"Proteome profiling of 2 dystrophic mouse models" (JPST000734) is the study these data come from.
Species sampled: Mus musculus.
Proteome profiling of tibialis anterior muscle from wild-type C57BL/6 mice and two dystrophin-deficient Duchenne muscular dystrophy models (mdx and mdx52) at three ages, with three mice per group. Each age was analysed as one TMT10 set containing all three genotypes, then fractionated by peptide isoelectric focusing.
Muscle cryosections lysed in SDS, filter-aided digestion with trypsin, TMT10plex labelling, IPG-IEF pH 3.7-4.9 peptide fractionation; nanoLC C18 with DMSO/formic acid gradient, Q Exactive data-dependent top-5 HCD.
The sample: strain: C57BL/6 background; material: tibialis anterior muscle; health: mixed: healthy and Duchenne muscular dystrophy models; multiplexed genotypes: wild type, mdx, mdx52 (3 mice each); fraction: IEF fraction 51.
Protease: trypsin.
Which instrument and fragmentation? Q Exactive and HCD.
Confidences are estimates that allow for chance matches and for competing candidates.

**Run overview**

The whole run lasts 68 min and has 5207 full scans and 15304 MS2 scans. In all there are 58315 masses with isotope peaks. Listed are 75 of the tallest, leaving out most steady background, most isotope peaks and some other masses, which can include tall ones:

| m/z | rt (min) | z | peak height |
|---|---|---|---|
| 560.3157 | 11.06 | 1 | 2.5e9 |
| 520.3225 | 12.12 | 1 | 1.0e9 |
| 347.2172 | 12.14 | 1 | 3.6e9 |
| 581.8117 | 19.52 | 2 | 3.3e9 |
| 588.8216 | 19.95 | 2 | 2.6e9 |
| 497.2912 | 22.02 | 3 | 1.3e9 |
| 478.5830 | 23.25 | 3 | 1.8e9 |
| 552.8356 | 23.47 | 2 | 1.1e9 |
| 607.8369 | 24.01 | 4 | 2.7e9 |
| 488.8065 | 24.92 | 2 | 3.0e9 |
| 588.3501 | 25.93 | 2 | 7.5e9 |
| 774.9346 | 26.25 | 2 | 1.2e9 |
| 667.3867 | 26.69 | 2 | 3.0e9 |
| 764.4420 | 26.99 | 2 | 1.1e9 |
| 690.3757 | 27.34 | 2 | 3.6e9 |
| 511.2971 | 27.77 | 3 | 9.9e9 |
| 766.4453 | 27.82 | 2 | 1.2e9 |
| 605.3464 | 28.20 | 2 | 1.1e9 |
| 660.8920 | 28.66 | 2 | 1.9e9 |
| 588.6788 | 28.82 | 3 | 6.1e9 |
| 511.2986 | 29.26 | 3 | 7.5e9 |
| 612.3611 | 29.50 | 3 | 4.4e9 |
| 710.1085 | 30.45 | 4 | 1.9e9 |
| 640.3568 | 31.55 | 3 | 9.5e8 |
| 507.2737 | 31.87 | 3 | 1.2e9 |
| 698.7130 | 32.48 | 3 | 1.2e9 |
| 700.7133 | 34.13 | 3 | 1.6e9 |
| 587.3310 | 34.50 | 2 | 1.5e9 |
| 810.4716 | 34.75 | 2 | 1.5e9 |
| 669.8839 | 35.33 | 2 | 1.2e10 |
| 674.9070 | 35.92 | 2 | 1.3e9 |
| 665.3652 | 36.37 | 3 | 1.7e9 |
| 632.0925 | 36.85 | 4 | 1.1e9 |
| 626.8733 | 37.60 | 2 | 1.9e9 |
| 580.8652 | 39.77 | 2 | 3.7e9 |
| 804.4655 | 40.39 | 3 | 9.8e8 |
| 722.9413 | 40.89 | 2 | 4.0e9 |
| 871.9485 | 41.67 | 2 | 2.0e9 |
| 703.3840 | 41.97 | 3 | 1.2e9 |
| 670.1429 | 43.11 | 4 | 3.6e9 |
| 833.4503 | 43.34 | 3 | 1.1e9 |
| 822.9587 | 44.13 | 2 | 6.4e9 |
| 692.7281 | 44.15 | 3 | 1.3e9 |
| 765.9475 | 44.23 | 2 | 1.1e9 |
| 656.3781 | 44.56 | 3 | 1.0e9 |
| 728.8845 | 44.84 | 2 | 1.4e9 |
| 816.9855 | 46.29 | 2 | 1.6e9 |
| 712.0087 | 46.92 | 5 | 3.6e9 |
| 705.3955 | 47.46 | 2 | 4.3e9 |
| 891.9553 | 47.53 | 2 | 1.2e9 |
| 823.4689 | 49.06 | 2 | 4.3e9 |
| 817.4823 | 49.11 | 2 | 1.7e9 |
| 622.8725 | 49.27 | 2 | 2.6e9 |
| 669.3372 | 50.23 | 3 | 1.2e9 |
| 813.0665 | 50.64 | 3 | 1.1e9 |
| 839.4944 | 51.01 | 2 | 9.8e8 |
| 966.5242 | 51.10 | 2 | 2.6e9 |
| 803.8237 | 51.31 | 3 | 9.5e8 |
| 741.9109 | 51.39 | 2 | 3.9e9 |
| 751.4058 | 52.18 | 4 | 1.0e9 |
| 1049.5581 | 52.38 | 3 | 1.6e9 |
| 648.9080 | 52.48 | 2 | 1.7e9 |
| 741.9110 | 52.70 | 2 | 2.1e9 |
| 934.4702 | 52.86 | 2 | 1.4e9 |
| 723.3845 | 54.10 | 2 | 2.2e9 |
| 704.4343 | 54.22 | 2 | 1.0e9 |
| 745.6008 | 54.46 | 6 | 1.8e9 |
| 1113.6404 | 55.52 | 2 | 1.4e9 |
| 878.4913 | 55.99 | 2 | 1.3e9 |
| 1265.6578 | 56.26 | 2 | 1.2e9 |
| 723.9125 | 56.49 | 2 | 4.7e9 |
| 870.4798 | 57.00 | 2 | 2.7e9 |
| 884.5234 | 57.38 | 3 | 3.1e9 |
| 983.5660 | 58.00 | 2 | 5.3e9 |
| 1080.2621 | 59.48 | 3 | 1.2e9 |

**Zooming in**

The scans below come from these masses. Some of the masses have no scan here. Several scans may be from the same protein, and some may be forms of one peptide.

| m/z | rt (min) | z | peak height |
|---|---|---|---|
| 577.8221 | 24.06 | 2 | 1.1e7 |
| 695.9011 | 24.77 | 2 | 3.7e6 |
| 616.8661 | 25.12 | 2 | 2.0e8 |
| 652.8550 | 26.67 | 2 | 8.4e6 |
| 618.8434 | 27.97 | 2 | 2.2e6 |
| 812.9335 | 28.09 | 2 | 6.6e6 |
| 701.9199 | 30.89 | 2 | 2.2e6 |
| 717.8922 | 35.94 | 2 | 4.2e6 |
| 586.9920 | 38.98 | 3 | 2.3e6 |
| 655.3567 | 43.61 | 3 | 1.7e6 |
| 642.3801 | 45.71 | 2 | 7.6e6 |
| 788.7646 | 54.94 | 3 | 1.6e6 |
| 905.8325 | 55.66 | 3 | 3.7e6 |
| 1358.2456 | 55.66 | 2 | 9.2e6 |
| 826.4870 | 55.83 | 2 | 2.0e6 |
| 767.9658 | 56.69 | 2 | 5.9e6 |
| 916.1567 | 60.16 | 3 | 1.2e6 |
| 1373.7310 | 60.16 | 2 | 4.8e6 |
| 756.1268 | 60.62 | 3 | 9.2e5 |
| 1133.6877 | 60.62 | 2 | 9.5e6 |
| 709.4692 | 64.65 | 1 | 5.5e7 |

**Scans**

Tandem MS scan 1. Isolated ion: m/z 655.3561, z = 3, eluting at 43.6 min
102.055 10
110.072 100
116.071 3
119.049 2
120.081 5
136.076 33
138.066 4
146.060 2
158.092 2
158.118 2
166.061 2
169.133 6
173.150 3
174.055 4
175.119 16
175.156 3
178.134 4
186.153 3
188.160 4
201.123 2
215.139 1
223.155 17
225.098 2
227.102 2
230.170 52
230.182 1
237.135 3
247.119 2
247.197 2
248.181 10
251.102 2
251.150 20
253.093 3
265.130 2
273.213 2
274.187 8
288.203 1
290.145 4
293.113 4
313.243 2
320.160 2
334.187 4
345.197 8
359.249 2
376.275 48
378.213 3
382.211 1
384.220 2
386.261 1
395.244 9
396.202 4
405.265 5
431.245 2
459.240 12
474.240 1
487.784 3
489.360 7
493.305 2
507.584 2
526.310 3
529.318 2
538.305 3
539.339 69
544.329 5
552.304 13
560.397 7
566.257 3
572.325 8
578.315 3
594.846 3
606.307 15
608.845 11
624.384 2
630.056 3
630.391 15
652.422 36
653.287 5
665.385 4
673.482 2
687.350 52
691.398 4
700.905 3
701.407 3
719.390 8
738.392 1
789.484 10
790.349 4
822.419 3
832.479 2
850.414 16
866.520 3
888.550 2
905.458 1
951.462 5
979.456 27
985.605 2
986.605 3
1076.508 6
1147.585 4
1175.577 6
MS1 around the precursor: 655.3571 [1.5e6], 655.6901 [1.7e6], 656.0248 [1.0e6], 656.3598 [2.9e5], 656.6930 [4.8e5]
Candidate sequences:
1) [TMT6plex]-N[Deamidated]NIDYEPVHLYK[TMT6plex] | 98%
Ion assignments:
- 102.06: Imm-E
- 110.07: Imm-H
- 136.08: Imm-Y
- 223.16: internal-HL-CO
- 227.10: internal-EP
- 230.17: tag ion
- 237.14: internal-VH
- 251.15: internal-HL
- 293.11: internal-YE
- 334.19: internal-PVH
- 345.20: b1
- 359.25: y1-NH3
- 376.28: y1
- 395.24: y4^2+
- 431.25: a2
- 459.24: b2
- 493.31: y6^2+
- 539.34: y2
- 544.33: a3
- 572.33: b3
- 652.42: y3
- 687.35: b4
- 789.48: y4
- 822.42: a5
- 850.41: b5
- 888.55: y5
- 951.46: a6
- 979.46: b6
- 985.61: y6
- 986.61: y6 isotope
- 1076.51: b7
- 1147.59: a8
- 1175.58: b8

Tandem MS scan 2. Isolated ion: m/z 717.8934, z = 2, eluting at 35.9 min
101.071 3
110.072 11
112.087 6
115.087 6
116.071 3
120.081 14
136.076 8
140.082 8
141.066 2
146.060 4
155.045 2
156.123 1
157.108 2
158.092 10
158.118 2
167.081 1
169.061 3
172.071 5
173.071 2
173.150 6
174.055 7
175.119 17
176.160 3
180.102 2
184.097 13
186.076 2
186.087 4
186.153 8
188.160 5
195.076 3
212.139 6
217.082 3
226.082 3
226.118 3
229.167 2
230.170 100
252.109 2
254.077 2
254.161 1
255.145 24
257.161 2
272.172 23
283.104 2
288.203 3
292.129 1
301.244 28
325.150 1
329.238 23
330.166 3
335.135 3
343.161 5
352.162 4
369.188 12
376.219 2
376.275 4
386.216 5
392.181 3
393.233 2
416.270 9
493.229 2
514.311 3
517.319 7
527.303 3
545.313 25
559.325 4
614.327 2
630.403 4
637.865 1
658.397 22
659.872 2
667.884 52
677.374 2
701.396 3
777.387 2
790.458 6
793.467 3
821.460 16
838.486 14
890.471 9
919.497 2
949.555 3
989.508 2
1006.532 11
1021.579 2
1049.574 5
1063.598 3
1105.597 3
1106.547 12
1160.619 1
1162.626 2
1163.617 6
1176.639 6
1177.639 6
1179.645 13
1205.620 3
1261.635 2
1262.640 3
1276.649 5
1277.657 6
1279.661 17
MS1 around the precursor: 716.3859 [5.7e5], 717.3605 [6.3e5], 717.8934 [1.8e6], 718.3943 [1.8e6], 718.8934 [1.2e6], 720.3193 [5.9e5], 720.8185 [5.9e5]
Candidate sequences:
1) [TMT6plex]-VSELYK[Succinyl]NPR | 90%
Ion assignments:
- 112.09: Imm-R-NH3
- 136.08: Imm-Y
- 157.11: y1-H2O
- 158.09: y1-NH3
- 175.12: y1
- 230.17: tag ion
- 254.16: y2-H2O
- 255.15: y2-NH3
- 272.17: y2
- 301.24: a1
- 329.24: b1
- 330.17: internal-SEL
- 369.19: y3-NH3
- 386.22: y3
- 416.27: b2
- 493.23: internal-SELY
- 517.32: a3
- 527.30: b3-H2O
- 545.31: b3
- 614.33: y4
- 630.40: a4
- 658.40: b4
- 777.39: y5
- 793.47: a5
- 821.46: b5
- 890.47: y6
- 1021.58: a6
- 1049.57: b6
- 1106.55: y8
- 1163.62: b7

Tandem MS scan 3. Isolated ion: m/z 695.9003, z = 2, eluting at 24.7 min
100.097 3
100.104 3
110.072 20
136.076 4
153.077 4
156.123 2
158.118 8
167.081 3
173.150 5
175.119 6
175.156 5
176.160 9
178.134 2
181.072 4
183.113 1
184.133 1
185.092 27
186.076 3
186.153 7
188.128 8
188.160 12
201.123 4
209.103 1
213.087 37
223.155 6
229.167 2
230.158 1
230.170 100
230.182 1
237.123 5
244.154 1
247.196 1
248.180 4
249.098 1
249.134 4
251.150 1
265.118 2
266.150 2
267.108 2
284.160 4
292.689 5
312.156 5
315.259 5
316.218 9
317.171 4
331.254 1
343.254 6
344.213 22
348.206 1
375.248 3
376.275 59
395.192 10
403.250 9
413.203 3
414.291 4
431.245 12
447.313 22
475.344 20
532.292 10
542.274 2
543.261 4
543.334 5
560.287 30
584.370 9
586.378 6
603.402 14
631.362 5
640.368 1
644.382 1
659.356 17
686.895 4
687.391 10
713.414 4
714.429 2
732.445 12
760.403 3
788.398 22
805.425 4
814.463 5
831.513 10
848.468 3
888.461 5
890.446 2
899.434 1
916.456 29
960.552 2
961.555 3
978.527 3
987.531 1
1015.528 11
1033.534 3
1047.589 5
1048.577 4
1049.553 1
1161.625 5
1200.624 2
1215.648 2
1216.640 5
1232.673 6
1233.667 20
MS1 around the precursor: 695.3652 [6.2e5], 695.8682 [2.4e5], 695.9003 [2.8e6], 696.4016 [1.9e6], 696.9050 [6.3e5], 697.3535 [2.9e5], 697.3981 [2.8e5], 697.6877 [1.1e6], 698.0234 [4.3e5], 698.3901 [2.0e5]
Candidate sequences:
1) [TMT6plex]-NSEVEQVK[TMT6plex] | 99%
Ion assignments:
- 230.17: tag ion
- 316.22: a1
- 344.21: b1
- 376.28: y1
- 403.25: a2
- 431.25: b2
- 475.34: y2
- 532.29: a3
- 542.27: b3-H2O
- 543.26: b3-NH3
- 560.29: b3
- 586.38: y3-NH3
- 603.40: y3
- 631.36: a4
- 659.36: b4
- 686.90: p-H2O^2+
- 687.39: p-NH3^2+
- 714.43: y4-H2O
- 732.45: y4
- 760.40: a5
- 788.40: b5
- 831.51: y5
- 888.46: a6
- 899.43: b6-NH3
- 916.46: b6
- 960.55: y6
- 987.53: a7
- 1015.53: b7
- 1047.59: y7

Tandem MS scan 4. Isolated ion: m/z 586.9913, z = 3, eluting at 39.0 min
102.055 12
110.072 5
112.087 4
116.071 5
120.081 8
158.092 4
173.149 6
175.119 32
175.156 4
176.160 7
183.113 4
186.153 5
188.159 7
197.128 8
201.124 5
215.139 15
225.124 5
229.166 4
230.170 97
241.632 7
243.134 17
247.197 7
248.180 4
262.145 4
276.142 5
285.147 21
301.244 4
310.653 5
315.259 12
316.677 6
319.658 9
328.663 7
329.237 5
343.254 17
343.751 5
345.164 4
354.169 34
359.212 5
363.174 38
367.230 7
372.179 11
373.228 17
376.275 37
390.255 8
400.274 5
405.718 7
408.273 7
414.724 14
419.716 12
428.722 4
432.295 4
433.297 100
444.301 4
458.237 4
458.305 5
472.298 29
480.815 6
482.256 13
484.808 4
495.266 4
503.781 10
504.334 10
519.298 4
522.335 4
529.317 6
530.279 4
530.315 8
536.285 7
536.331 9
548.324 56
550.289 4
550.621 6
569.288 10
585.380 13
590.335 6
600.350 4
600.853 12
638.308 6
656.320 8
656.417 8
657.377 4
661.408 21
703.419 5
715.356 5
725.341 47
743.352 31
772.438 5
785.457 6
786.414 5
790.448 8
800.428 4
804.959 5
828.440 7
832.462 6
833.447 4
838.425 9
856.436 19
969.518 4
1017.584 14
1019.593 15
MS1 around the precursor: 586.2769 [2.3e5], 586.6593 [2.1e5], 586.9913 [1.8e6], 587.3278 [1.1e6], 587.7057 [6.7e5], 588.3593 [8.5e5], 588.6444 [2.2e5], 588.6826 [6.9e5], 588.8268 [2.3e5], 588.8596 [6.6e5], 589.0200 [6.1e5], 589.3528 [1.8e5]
Candidate sequences:
1) [TMT6plex]-HDSSSILELDGK[TMT6plex] | 99%
Ion assignments:
- 102.06: Imm-E
- 110.07: Imm-H
- 183.11: internal-SI-H2O
- 201.12: internal-SI
- 215.14: internal-LE-CO
- 225.12: internal-LE-H2O
- 230.17: tag ion
- 241.63: b2^2+
- 243.13: internal-LE
- 276.14: b3-H2O^2+
- 285.15: b3^2+
- 319.66: b4-H2O^2+
- 328.66: b4^2+
- 363.17: b5-H2O^2+
- 367.23: b1
- 372.18: b5^2+
- 376.28: y1
- 419.72: b6-H2O^2+
- 428.72: b6^2+
- 433.30: y2
- 482.26: b2
- 530.32: y3-H2O
- 548.32: y3
- 569.29: b3
- 638.31: b4-H2O
- 656.32: b4
- 661.41: y4
- 715.36: a5
- 725.34: b5-H2O
- 743.35: b5
- 772.44: y5-H2O
- 790.45: y5
- 828.44: a6
- 838.43: b6-H2O
- 856.44: b6
- 969.52: b7

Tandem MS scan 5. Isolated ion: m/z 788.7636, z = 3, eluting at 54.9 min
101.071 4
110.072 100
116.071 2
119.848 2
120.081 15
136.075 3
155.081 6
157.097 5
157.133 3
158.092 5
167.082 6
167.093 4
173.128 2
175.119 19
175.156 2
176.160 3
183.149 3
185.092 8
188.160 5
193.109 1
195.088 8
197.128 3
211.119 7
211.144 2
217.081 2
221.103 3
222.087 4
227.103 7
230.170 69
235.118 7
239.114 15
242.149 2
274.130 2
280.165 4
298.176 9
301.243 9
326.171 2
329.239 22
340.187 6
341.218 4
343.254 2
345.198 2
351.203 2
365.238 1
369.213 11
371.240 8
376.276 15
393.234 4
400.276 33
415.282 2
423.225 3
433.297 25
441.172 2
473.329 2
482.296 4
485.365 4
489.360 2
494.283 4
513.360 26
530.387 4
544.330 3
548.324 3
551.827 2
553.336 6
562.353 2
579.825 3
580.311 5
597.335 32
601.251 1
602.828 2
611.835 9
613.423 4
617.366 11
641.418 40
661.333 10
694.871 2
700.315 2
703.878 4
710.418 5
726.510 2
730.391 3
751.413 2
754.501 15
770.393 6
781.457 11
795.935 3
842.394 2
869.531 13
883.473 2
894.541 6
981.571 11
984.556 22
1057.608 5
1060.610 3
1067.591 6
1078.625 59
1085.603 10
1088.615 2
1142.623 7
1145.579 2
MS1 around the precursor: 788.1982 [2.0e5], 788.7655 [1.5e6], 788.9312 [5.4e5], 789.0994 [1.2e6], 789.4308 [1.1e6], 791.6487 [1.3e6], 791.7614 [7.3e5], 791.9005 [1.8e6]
Candidate sequences:
1) [TMT6plex]-VAIQLN[Deamidated]DTHPSLAIPELM[Oxidation]R | 85%
2) [TMT6plex]-VAIQLN[Deamidated]DTHPSLAIP[Oxidation]ELMR | 10%
Too few site-determining ions to place the modification firmly.
Ion assignments for the leading candidate:
- 101.07: Imm-Q
- 110.07: Imm-H
- 157.10: internal-PS-CO
- 158.09: y1-NH3
- 167.08: internal-PS-H2O
- 175.12: y1
- 183.15: internal-IP-CO
- 185.09: internal-PS
- 211.12: internal-TH-CO
- 211.14: internal-IP
- 217.08: internal-DT
- 221.10: internal-TH-H2O
- 227.10: internal-PE
- 230.17: tag ion
- 235.12: internal-HP
- 239.11: internal-TH
- 242.15: internal-IQ
- 274.13: y4-NH3^2+
- 280.17: internal-PSL-H2O
- 298.18: internal-PSL
- 301.24: a1
- 329.24: b1
- 340.19: internal-IPE
- 369.21: internal-PSLA
- 371.24: y3-CH4SO
- 400.28: b2
- 482.30: internal-PSLAI
- 485.37: a3
- 513.36: b3
- 597.34: y5-CH4SO
- 602.83: b9-H2O^2+
- 611.84: b9^2+
- 613.42: a4
- 641.42: b4
- 661.33: y5
- 694.87: b11-H2O^2+
- 703.88: b11^2+
- 710.42: y6-CH4SO
- 726.51: a5
- 751.41: b12-H2O^2+
- 754.50: b5
- 781.46: y7-CH4SO
- 795.94: b13^2+
- 869.53: b6
- 894.54: y8-CH4SO
- 981.57: y9-CH4SO
- 984.56: b7
- 1057.61: a8
- 1067.59: b8-H2O
- 1078.63: y10-CH4SO
- 1085.60: b8
- 1142.62: y10

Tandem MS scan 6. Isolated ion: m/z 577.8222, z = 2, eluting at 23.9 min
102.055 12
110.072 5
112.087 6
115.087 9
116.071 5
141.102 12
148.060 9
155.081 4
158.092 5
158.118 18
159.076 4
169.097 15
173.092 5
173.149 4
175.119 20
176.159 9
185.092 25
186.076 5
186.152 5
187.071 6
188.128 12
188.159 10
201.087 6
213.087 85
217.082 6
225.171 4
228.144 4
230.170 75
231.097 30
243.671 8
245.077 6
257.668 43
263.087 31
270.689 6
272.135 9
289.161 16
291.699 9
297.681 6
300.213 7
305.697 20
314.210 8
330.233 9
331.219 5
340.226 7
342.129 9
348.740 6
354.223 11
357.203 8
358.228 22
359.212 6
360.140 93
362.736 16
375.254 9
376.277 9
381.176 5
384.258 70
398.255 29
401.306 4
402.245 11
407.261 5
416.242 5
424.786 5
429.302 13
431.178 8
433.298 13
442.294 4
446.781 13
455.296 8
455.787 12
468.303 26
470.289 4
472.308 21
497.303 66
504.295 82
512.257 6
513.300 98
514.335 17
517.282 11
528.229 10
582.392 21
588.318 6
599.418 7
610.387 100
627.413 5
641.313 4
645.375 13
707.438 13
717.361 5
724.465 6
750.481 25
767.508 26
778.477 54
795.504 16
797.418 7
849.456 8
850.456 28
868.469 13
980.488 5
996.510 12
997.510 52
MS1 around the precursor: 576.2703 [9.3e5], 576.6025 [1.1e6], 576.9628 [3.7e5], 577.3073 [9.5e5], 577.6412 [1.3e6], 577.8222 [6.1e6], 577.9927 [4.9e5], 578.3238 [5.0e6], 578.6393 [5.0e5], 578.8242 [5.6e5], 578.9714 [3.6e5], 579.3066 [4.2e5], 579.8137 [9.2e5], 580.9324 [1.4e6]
Candidate sequences:
1) [TMT6plex]-QRLPAPDE | 99%
Ion assignments:
- 102.06: Imm-E
- 112.09: Imm-R-NH3
- 148.06: y1
- 230.17: tag ion
- 245.08: y2-H2O
- 263.09: y2
- 330.23: a1
- 342.13: y3-H2O
- 354.22: b4-NH3^2+
- 358.23: b1
- 360.14: y3
- 362.74: b4^2+
- 381.18: internal-PAPD
- 398.26: b5^2+
- 431.18: y4
- 446.78: b6^2+
- 497.30: b2-NH3
- 504.30: b7^2+
- 514.34: b2
- 528.23: y5
- 599.42: a3
- 610.39: b3-NH3
- 627.41: b3
- 641.31: y6
- 707.44: b4-NH3
- 724.47: b4
- 767.51: a5
- 778.48: b5-NH3
- 795.50: b5
- 797.42: y7

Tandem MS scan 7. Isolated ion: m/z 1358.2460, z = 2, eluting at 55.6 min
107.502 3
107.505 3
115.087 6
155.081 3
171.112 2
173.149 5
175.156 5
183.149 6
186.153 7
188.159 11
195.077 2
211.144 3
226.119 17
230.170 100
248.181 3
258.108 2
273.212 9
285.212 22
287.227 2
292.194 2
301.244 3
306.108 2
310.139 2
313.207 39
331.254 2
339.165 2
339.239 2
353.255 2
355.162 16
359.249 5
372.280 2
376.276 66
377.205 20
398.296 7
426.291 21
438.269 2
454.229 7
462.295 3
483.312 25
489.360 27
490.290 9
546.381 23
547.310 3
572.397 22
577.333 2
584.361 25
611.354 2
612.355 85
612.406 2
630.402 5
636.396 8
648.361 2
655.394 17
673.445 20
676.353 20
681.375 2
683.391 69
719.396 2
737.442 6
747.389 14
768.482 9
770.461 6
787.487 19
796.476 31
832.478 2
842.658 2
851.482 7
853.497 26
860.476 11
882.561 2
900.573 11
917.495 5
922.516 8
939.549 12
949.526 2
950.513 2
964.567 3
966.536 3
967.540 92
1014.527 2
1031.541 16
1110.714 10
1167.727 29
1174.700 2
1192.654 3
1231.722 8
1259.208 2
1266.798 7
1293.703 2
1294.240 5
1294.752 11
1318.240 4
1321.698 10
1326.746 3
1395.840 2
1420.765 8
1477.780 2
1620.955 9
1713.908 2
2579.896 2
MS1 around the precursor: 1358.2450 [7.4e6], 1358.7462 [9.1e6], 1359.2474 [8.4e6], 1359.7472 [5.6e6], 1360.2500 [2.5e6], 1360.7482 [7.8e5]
Candidate sequences:
1) [TMT6plex]-M[Oxidation]LGEALGNPQEVGPLLNTM[Oxidation]IK[TMT6plex] | 99%
Ion assignments:
- 230.17: tag ion
- 359.25: y1-NH3
- 376.28: y1
- 377.21: b1
- 426.29: b2-CH4SO
- 462.30: a2
- 483.31: b3-CH4SO
- 489.36: y2
- 490.29: b2
- 547.31: b3
- 572.40: y3-CH4SO
- 612.36: b4-CH4SO
- 636.40: y3
- 648.36: a4
- 673.45: y4-CH4SO
- 676.35: b4
- 683.39: b5-CH4SO
- 719.40: a5
- 737.44: y4
- 747.39: b5
- 787.49: y5-CH4SO
- 796.48: b6-CH4SO
- 832.48: a6
- 851.48: y5
- 853.50: b7-CH4SO
- 860.48: b6
- 900.57: y6-CH4SO
- 917.50: b7
- 964.57: y6
- 967.54: b8-CH4SO
- 1031.54: b8
- 1110.71: y8-CH4SO
- 1167.73: y9-CH4SO
- 1174.70: y8
- 1192.65: b10-CH4SO
- 1231.72: y9
- 1266.80: y10-CH4SO
- 1321.70: b11-CH4SO
- 1395.84: y11-CH4SO
- 1420.77: b12-CH4SO
- 1477.78: b13-CH4SO
- 1620.96: y13-CH4SO

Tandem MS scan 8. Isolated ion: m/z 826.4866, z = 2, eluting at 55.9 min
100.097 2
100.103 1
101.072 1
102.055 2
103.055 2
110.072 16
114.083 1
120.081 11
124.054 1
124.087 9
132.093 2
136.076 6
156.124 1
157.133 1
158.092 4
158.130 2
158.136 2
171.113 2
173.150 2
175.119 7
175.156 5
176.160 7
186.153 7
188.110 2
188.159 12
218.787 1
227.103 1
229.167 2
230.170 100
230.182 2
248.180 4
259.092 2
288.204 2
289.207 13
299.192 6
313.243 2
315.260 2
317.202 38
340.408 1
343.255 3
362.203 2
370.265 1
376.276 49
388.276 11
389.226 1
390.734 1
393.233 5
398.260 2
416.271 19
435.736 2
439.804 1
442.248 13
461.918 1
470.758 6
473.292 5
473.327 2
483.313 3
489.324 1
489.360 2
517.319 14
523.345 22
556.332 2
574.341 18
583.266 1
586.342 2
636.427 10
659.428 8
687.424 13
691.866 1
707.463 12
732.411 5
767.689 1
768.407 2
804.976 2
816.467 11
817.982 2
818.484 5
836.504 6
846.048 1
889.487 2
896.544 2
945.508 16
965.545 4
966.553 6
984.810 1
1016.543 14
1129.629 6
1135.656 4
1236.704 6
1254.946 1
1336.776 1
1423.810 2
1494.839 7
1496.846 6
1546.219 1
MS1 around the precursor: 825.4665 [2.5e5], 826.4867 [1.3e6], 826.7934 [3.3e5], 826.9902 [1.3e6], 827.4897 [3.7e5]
Candidate sequences:
1) [TMT6plex]-SVTGLEEALFK[TMT6plex] | 99%
Ion assignments:
- 102.06: Imm-E
- 120.08: Imm-F
- 171.11: internal-GL
- 230.17: tag ion
- 259.09: internal-EE
- 289.21: a1
- 317.20: b1
- 376.28: y1
- 388.28: a2
- 398.26: b2-H2O
- 416.27: b2
- 489.32: a3
- 517.32: b3
- 523.35: y2
- 556.33: b4-H2O
- 574.34: b4
- 636.43: y3
- 659.43: a5
- 687.42: b5
- 707.46: y4
- 816.47: b6
- 836.50: y5
- 945.51: b7
- 965.55: y6
- 1016.54: b8
- 1129.63: b9
- 1135.66: y8
- 1236.70: y9

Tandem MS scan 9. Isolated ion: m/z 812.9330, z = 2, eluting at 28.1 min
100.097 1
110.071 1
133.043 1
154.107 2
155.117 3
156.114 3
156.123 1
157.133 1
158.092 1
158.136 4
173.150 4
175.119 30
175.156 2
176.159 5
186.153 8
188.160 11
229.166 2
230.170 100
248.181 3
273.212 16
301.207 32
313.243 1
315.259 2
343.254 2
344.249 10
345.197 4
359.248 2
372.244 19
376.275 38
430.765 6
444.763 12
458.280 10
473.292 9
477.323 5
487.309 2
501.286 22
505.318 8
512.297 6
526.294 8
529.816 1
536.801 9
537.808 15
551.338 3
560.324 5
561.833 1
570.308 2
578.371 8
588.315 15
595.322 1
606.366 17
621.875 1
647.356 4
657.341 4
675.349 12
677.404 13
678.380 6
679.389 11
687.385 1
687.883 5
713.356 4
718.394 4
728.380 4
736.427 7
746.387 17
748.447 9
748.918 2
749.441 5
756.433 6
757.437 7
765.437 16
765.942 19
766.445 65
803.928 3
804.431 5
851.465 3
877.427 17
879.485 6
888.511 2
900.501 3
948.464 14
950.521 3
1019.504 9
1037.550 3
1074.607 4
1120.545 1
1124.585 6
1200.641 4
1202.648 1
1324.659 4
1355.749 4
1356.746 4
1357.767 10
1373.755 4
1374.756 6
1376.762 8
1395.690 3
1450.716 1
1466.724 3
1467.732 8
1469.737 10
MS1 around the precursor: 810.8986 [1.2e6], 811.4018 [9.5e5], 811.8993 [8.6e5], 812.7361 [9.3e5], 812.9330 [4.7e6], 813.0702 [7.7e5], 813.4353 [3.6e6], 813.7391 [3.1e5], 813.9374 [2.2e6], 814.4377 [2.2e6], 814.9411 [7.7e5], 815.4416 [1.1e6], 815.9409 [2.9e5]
Candidate sequences:
1) [TMT6plex]-AAESSAMAATEK[TMT6plex] | 99%
Ion assignments:
- 230.17: tag ion
- 273.21: a1
- 301.21: b1
- 344.25: a2
- 359.25: y1-NH3
- 372.24: b2
- 376.28: y1
- 473.29: a3
- 487.31: y2-H2O
- 501.29: b3
- 505.32: y2
- 560.32: a4
- 570.31: b4-H2O
- 588.32: b4
- 606.37: y3
- 647.36: a5
- 657.34: b5-H2O
- 675.35: b5
- 677.40: y4
- 718.39: a6
- 728.38: b6-H2O
- 746.39: b6
- 803.93: p-H2O^2+
- 804.43: p-H2O^2+ isotope
- 877.43: b7
- 879.49: y6
- 948.46: b8
- 950.52: y7
- 1019.50: b9
- 1037.55: y8
- 1120.55: b10
- 1124.59: y9
- 1324.66: y11

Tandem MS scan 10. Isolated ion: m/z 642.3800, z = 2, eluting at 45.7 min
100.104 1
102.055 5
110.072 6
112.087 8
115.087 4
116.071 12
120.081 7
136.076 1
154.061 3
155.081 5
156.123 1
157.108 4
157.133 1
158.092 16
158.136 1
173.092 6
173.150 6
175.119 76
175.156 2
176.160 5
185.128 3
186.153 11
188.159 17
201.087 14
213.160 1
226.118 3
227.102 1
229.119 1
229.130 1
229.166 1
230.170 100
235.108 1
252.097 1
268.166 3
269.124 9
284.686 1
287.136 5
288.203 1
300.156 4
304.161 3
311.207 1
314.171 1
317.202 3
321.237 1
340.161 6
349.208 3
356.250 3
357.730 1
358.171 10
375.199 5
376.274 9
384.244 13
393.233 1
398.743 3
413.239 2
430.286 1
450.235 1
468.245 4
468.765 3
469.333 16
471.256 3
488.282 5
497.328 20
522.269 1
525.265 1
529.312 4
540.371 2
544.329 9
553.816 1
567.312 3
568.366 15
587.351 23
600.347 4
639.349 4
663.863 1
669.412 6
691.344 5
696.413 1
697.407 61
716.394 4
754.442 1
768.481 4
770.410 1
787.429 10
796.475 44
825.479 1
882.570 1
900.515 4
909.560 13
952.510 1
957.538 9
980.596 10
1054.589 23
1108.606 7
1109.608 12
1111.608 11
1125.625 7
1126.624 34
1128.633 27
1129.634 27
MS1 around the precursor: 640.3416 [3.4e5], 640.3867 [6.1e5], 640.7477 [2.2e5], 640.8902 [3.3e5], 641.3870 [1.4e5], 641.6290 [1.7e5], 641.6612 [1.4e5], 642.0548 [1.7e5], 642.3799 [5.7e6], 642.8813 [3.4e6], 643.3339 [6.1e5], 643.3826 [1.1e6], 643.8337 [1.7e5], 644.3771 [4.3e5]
Candidate sequences:
1) [TMT6plex]-PGLAEVIAER | 99%
Ion assignments:
- 102.06: Imm-E
- 112.09: Imm-R-NH3
- 157.11: y1-H2O
- 157.13: internal-LA-CO
- 158.09: y1-NH3
- 173.09: internal-AE-CO
- 175.12: y1
- 185.13: internal-LA
- 201.09: internal-AE
- 213.16: internal-VI
- 229.12: internal-EV
- 230.17: tag ion
- 287.14: y2-NH3
- 300.16: internal-AEV
- 304.16: y2
- 314.17: internal-LAE
- 356.25: a2
- 358.17: y3-NH3
- 375.20: y3
- 384.24: b2
- 413.24: internal-LAEV
- 469.33: a3
- 471.26: y4-NH3
- 488.28: y4
- 497.33: b3
- 540.37: a4
- 568.37: b4
- 587.35: y5
- 669.41: a5
- 697.41: b5
- 716.39: y6
- 768.48: a6
- 770.41: y7-NH3
- 787.43: y7
- 796.48: b6
- 900.52: y8
- 909.56: b7
- 957.54: y9
- 980.60: b8

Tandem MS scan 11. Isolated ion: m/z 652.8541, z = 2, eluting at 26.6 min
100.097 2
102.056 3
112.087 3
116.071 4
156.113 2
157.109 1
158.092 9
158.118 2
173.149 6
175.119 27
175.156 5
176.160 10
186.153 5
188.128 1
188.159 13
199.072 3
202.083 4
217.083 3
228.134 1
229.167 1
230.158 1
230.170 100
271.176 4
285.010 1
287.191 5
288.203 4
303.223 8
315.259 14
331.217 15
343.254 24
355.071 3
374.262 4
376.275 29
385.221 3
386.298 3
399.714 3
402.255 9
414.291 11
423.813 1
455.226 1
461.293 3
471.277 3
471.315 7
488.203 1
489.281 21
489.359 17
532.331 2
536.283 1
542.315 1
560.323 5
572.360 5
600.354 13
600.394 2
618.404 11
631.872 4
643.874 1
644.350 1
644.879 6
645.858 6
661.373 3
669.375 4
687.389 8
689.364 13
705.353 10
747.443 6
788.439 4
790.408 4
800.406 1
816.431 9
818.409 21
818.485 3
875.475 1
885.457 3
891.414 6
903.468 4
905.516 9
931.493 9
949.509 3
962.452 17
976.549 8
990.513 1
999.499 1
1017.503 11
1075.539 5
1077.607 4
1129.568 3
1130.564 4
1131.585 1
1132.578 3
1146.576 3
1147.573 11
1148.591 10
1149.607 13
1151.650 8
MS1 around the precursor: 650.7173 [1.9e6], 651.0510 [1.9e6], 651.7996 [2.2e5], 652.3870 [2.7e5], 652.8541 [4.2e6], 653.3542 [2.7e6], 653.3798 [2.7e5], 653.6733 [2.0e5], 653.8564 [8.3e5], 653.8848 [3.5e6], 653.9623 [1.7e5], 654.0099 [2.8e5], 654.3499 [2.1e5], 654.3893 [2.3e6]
Candidate sequences:
1) [TMT6plex]-LAGESESNLR | 99%
Ion assignments:
- 102.06: Imm-E
- 112.09: Imm-R-NH3
- 157.11: y1-H2O
- 158.09: y1-NH3
- 175.12: y1
- 230.17: tag ion
- 271.18: y2-NH3
- 288.20: y2
- 315.26: a1
- 343.25: b1
- 385.22: y3-NH3
- 386.30: a2
- 414.29: b2
- 471.32: b3
- 489.28: y4
- 572.36: a4
- 600.35: b4
- 669.38: b5-H2O
- 687.39: b5
- 705.35: y6
- 788.44: a6
- 816.43: b6
- 885.46: b7-H2O
- 891.41: y8
- 903.47: b7
- 962.45: y9
- 999.50: b8-H2O
- 1017.50: b8

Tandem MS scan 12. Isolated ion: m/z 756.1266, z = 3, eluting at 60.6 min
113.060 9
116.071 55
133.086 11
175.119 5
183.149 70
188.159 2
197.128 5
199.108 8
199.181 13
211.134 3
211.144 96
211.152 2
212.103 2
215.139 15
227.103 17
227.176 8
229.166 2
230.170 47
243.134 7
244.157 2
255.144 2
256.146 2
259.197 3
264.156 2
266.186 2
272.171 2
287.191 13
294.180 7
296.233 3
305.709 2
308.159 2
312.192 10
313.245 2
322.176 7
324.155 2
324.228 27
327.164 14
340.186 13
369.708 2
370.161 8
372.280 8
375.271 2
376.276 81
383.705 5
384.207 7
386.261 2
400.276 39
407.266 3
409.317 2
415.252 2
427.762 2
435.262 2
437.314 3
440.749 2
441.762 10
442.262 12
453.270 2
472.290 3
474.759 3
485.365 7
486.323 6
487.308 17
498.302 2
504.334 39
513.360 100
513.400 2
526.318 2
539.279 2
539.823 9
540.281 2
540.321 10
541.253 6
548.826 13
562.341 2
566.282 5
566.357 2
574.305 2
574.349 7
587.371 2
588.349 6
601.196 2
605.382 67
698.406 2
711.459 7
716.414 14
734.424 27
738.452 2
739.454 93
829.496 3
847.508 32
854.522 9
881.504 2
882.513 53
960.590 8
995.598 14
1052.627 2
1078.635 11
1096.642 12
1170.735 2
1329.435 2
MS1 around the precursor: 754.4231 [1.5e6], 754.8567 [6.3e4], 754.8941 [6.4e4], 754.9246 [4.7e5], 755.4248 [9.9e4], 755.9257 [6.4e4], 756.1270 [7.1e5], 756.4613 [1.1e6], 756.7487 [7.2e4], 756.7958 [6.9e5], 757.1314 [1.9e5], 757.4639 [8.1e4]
Candidate sequences:
1) [TMT6plex]-GLLPEE[Methyl]LTPLILETQK[TMT6plex] | 90%
Ion assignments:
- 183.15: internal-LP-CO
- 197.13: internal-LT-H2O
- 199.11: internal-TP
- 199.18: internal-LL-CO
- 211.14: internal-LP
- 215.14: internal-LT
- 227.10: internal-PE
- 227.18: internal-LL
- 230.17: tag ion
- 243.13: internal-LE
- 244.16: y2-NH3^2+
- 259.20: a1
- 287.19: b1
- 294.18: internal-LTP-H2O
- 312.19: internal-LTP
- 322.18: internal-LPE-H2O
- 324.23: internal-LLP
- 340.19: internal-LPE
- 370.16: internal-PEE[Methyl]
- 372.28: a2
- 376.28: y1
- 400.28: b2
- 415.25: y5-H2O^2+
- 437.31: internal-PLIL
- 453.27: internal-LLPE
- 472.29: y6-NH3^2+
- 485.37: a3
- 486.32: y2-H2O
- 487.31: y2-NH3
- 504.33: y2
- 513.36: b3
- 566.36: internal-PLILE
- 587.37: y3-H2O
- 588.35: y3-NH3
- 605.38: y3
- 711.46: a5
- 716.41: y4-H2O
- 734.42: y4
- 739.45: b5
- 829.50: y5-H2O
- 847.51: y5
- 854.52: a6
- 882.51: b6
- 960.59: y6
- 995.60: b7
- 1078.64: b8-H2O
- 1096.64: b8
- 1170.74: y8

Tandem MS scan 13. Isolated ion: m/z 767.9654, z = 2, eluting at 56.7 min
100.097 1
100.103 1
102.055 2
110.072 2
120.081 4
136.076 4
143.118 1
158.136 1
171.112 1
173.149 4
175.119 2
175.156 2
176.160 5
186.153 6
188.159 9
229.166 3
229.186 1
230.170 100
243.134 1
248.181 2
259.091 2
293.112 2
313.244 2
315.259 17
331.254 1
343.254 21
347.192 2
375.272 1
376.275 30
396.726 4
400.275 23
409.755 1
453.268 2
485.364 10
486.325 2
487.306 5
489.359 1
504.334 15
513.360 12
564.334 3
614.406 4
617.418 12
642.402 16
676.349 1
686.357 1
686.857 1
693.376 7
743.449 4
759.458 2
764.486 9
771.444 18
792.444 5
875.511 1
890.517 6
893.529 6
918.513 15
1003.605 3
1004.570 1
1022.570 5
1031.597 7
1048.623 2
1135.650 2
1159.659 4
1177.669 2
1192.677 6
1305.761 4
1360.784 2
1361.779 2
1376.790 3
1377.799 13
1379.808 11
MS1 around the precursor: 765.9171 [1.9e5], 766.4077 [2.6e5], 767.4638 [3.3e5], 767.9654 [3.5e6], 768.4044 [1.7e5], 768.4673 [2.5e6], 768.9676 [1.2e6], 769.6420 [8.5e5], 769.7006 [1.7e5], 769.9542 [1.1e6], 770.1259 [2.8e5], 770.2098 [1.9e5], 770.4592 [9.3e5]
Candidate sequences:
1) [TMT6plex]-LGLEEFLQK[TMT6plex] | 99%
Ion assignments:
- 102.06: Imm-E
- 120.08: Imm-F
- 143.12: internal-GL-CO
- 171.11: internal-GL
- 230.17: tag ion
- 243.13: internal-LE
- 259.09: internal-EE
- 315.26: a1
- 343.25: b1
- 376.28: y1
- 400.28: b2
- 485.36: a3
- 486.33: y2-H2O
- 487.31: y2-NH3
- 504.33: y2
- 513.36: b3
- 614.41: a4
- 617.42: y3
- 642.40: b4
- 743.45: a5
- 759.46: p-NH3^2+
- 764.49: y4
- 771.44: b5
- 875.51: y5-H2O
- 890.52: a6
- 893.53: y5
- 918.51: b6
- 1003.61: a7
- 1022.57: y6
- 1031.60: b7
- 1135.65: y7
- 1159.66: b8
- 1192.68: y8

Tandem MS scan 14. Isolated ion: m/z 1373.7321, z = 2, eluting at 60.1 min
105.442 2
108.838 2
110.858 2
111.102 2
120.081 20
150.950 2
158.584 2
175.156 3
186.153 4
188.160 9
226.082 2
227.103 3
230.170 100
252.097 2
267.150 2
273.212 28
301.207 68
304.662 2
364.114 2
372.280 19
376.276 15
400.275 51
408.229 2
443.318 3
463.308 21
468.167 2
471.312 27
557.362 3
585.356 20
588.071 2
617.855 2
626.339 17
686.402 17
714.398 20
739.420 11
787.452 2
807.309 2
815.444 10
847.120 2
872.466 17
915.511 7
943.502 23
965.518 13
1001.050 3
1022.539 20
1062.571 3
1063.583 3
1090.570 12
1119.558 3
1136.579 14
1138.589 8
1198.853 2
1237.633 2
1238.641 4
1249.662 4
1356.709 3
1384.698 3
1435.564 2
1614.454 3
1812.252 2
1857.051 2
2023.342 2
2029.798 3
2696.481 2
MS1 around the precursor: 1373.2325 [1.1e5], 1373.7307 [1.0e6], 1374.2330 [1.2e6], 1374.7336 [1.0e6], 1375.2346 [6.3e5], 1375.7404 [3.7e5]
Candidate sequences:
1) [TMT6plex]-AVANETGAFFFLINGPEIM[Dioxidation]SK[TMT6plex] | 90%
Ion assignments:
- 120.08: Imm-F
- 227.10: internal-PE
- 230.17: tag ion
- 273.21: a1
- 301.21: b1
- 372.28: a2
- 376.28: y1
- 400.28: b2
- 408.23: internal-FFL
- 443.32: a3
- 463.31: y2
- 471.31: b3
- 557.36: a4
- 585.36: b4
- 626.34: y3
- 686.40: a5
- 714.40: b5
- 739.42: y4
- 787.45: a6
- 815.44: b6
- 872.47: b7
- 915.51: a8
- 943.50: b8
- 965.52: y6
- 1022.54: y7
- 1062.57: a9
- 1063.58: a9 isotope
- 1090.57: b9
- 1119.56: y8-NH3
- 1136.58: y8
- 1237.63: b10
- 1249.66: y9
- 1356.71: a11
- 1384.70: b11

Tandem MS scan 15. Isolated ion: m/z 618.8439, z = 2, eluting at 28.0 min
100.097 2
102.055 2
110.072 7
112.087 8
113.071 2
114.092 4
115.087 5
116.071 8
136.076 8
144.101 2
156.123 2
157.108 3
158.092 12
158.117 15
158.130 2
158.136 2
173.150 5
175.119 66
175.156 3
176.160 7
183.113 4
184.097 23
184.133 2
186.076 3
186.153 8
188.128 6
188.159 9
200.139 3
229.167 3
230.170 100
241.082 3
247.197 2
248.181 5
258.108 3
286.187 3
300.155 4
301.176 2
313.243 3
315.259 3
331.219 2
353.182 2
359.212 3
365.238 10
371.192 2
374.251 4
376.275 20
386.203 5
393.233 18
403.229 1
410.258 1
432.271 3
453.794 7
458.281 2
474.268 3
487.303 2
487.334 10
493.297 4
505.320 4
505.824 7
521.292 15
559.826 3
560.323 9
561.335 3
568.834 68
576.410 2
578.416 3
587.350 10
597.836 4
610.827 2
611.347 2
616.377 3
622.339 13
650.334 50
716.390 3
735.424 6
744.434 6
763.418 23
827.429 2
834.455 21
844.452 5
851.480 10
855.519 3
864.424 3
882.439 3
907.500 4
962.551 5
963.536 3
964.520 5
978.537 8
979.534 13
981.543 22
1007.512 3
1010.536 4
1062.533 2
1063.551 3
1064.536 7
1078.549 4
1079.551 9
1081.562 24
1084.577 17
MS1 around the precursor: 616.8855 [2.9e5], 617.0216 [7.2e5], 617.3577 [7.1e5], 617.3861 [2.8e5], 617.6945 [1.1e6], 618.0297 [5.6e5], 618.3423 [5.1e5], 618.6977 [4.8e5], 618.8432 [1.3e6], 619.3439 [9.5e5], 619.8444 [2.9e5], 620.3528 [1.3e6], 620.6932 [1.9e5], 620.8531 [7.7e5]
Candidate sequences:
1) [TMT6plex]-YQEIAK[Succinyl]R | 90%
Ion assignments:
- 102.06: Imm-E
- 112.09: Imm-R-NH3
- 136.08: Imm-Y
- 157.11: y1-H2O
- 158.09: y1-NH3
- 175.12: y1
- 230.17: tag ion
- 353.18: internal-QEI-H2O
- 365.24: a1
- 371.19: internal-QEI
- 386.20: y2-NH3
- 393.23: b1
- 403.23: y2
- 474.27: y3
- 493.30: a2
- 521.29: b2
- 587.35: y4
- 622.34: a3
- 650.33: b3
- 716.39: y5
- 735.42: a4
- 763.42: b4
- 827.43: y6-NH3
- 834.46: b5
- 844.45: y6

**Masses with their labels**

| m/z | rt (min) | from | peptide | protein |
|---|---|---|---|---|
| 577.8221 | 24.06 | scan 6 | [TMT6plex]-QRLPAPDE | Pygm |
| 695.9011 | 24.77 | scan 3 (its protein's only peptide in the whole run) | [TMT6plex]-NSEVEQVK[TMT6plex] | Pisd (rests on one peptide) |
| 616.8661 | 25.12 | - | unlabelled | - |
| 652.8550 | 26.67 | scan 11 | [TMT6plex]-LAGESESNLR | Vcp |
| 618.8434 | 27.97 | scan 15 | [TMT6plex]-YQEIAK[Succinyl]R | Ndufa7 |
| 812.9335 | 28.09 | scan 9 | [TMT6plex]-AAESSAMAATEK[TMT6plex] | Ndufa7 |
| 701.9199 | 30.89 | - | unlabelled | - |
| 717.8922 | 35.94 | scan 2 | [TMT6plex]-VSELYK[Succinyl]NPR | Pygm |
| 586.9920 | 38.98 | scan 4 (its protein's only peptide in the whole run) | [TMT6plex]-HDSSSILELDGK[TMT6plex] | Pitpnm2 (rests on one peptide) |
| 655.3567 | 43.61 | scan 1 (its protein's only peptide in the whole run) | [TMT6plex]-N[Deamidated]NIDYEPVHLYK[TMT6plex] | Nt5dc3 (rests on one peptide) |
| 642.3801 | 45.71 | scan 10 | [TMT6plex]-PGLAEVIAER | Pygm |
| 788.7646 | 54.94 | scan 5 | [TMT6plex]-VAIQLN[Deamidated]DTHPSLAIPELM[Oxidation]R (site uncertain) | Pygm |
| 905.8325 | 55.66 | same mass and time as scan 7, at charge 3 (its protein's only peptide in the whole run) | [TMT6plex]-M[Oxidation]LGEALGNPQEVGPLLNTM[Oxidation]IK[TMT6plex] | Hif1an (rests on one peptide) |
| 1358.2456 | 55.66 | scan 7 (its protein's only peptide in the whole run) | [TMT6plex]-M[Oxidation]LGEALGNPQEVGPLLNTM[Oxidation]IK[TMT6plex] | Hif1an (rests on one peptide) |
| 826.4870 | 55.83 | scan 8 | [TMT6plex]-SVTGLEEALFK[TMT6plex] | Capn3 |
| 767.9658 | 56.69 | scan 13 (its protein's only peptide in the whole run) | [TMT6plex]-LGLEEFLQK[TMT6plex] | Fmnl3 (rests on one peptide) |
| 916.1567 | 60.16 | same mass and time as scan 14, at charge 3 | [TMT6plex]-AVANETGAFFFLINGPEIM[Dioxidation]SK[TMT6plex] | Vcp |
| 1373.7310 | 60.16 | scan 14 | [TMT6plex]-AVANETGAFFFLINGPEIM[Dioxidation]SK[TMT6plex] | Vcp |
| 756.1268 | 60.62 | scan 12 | [TMT6plex]-GLLPEE[Methyl]LTPLILETQK[TMT6plex] | Etfa |
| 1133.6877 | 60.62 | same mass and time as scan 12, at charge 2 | [TMT6plex]-GLLPEE[Methyl]LTPLILETQK[TMT6plex] | Etfa |
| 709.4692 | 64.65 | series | likely a PEG-type polymer or detergent, one of a series 44.026 Da apart in neutral mass | - |

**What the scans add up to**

- Scans 2, 5, 6 and 10: 4 peptides of Glycogen phosphorylase, muscle form (Pygm, Q9WUB3). These scans cover residues 334-352, 498-507, 788-796 and 833-840 of its 842 residues.
- Scans 9 and 15: 2 peptides of NADH dehydrogenase [ubiquinone] 1 alpha subcomplex subunit 7 (Ndufa7, Q9Z1P6). These scans cover residues 28-34 and 81-92 of its 113 residues.
- Scans 11 and 14: 2 peptides of Transitional endoplasmic reticulum ATPase (Vcp, Q01853). These scans cover residues 257-287 of its 806 residues.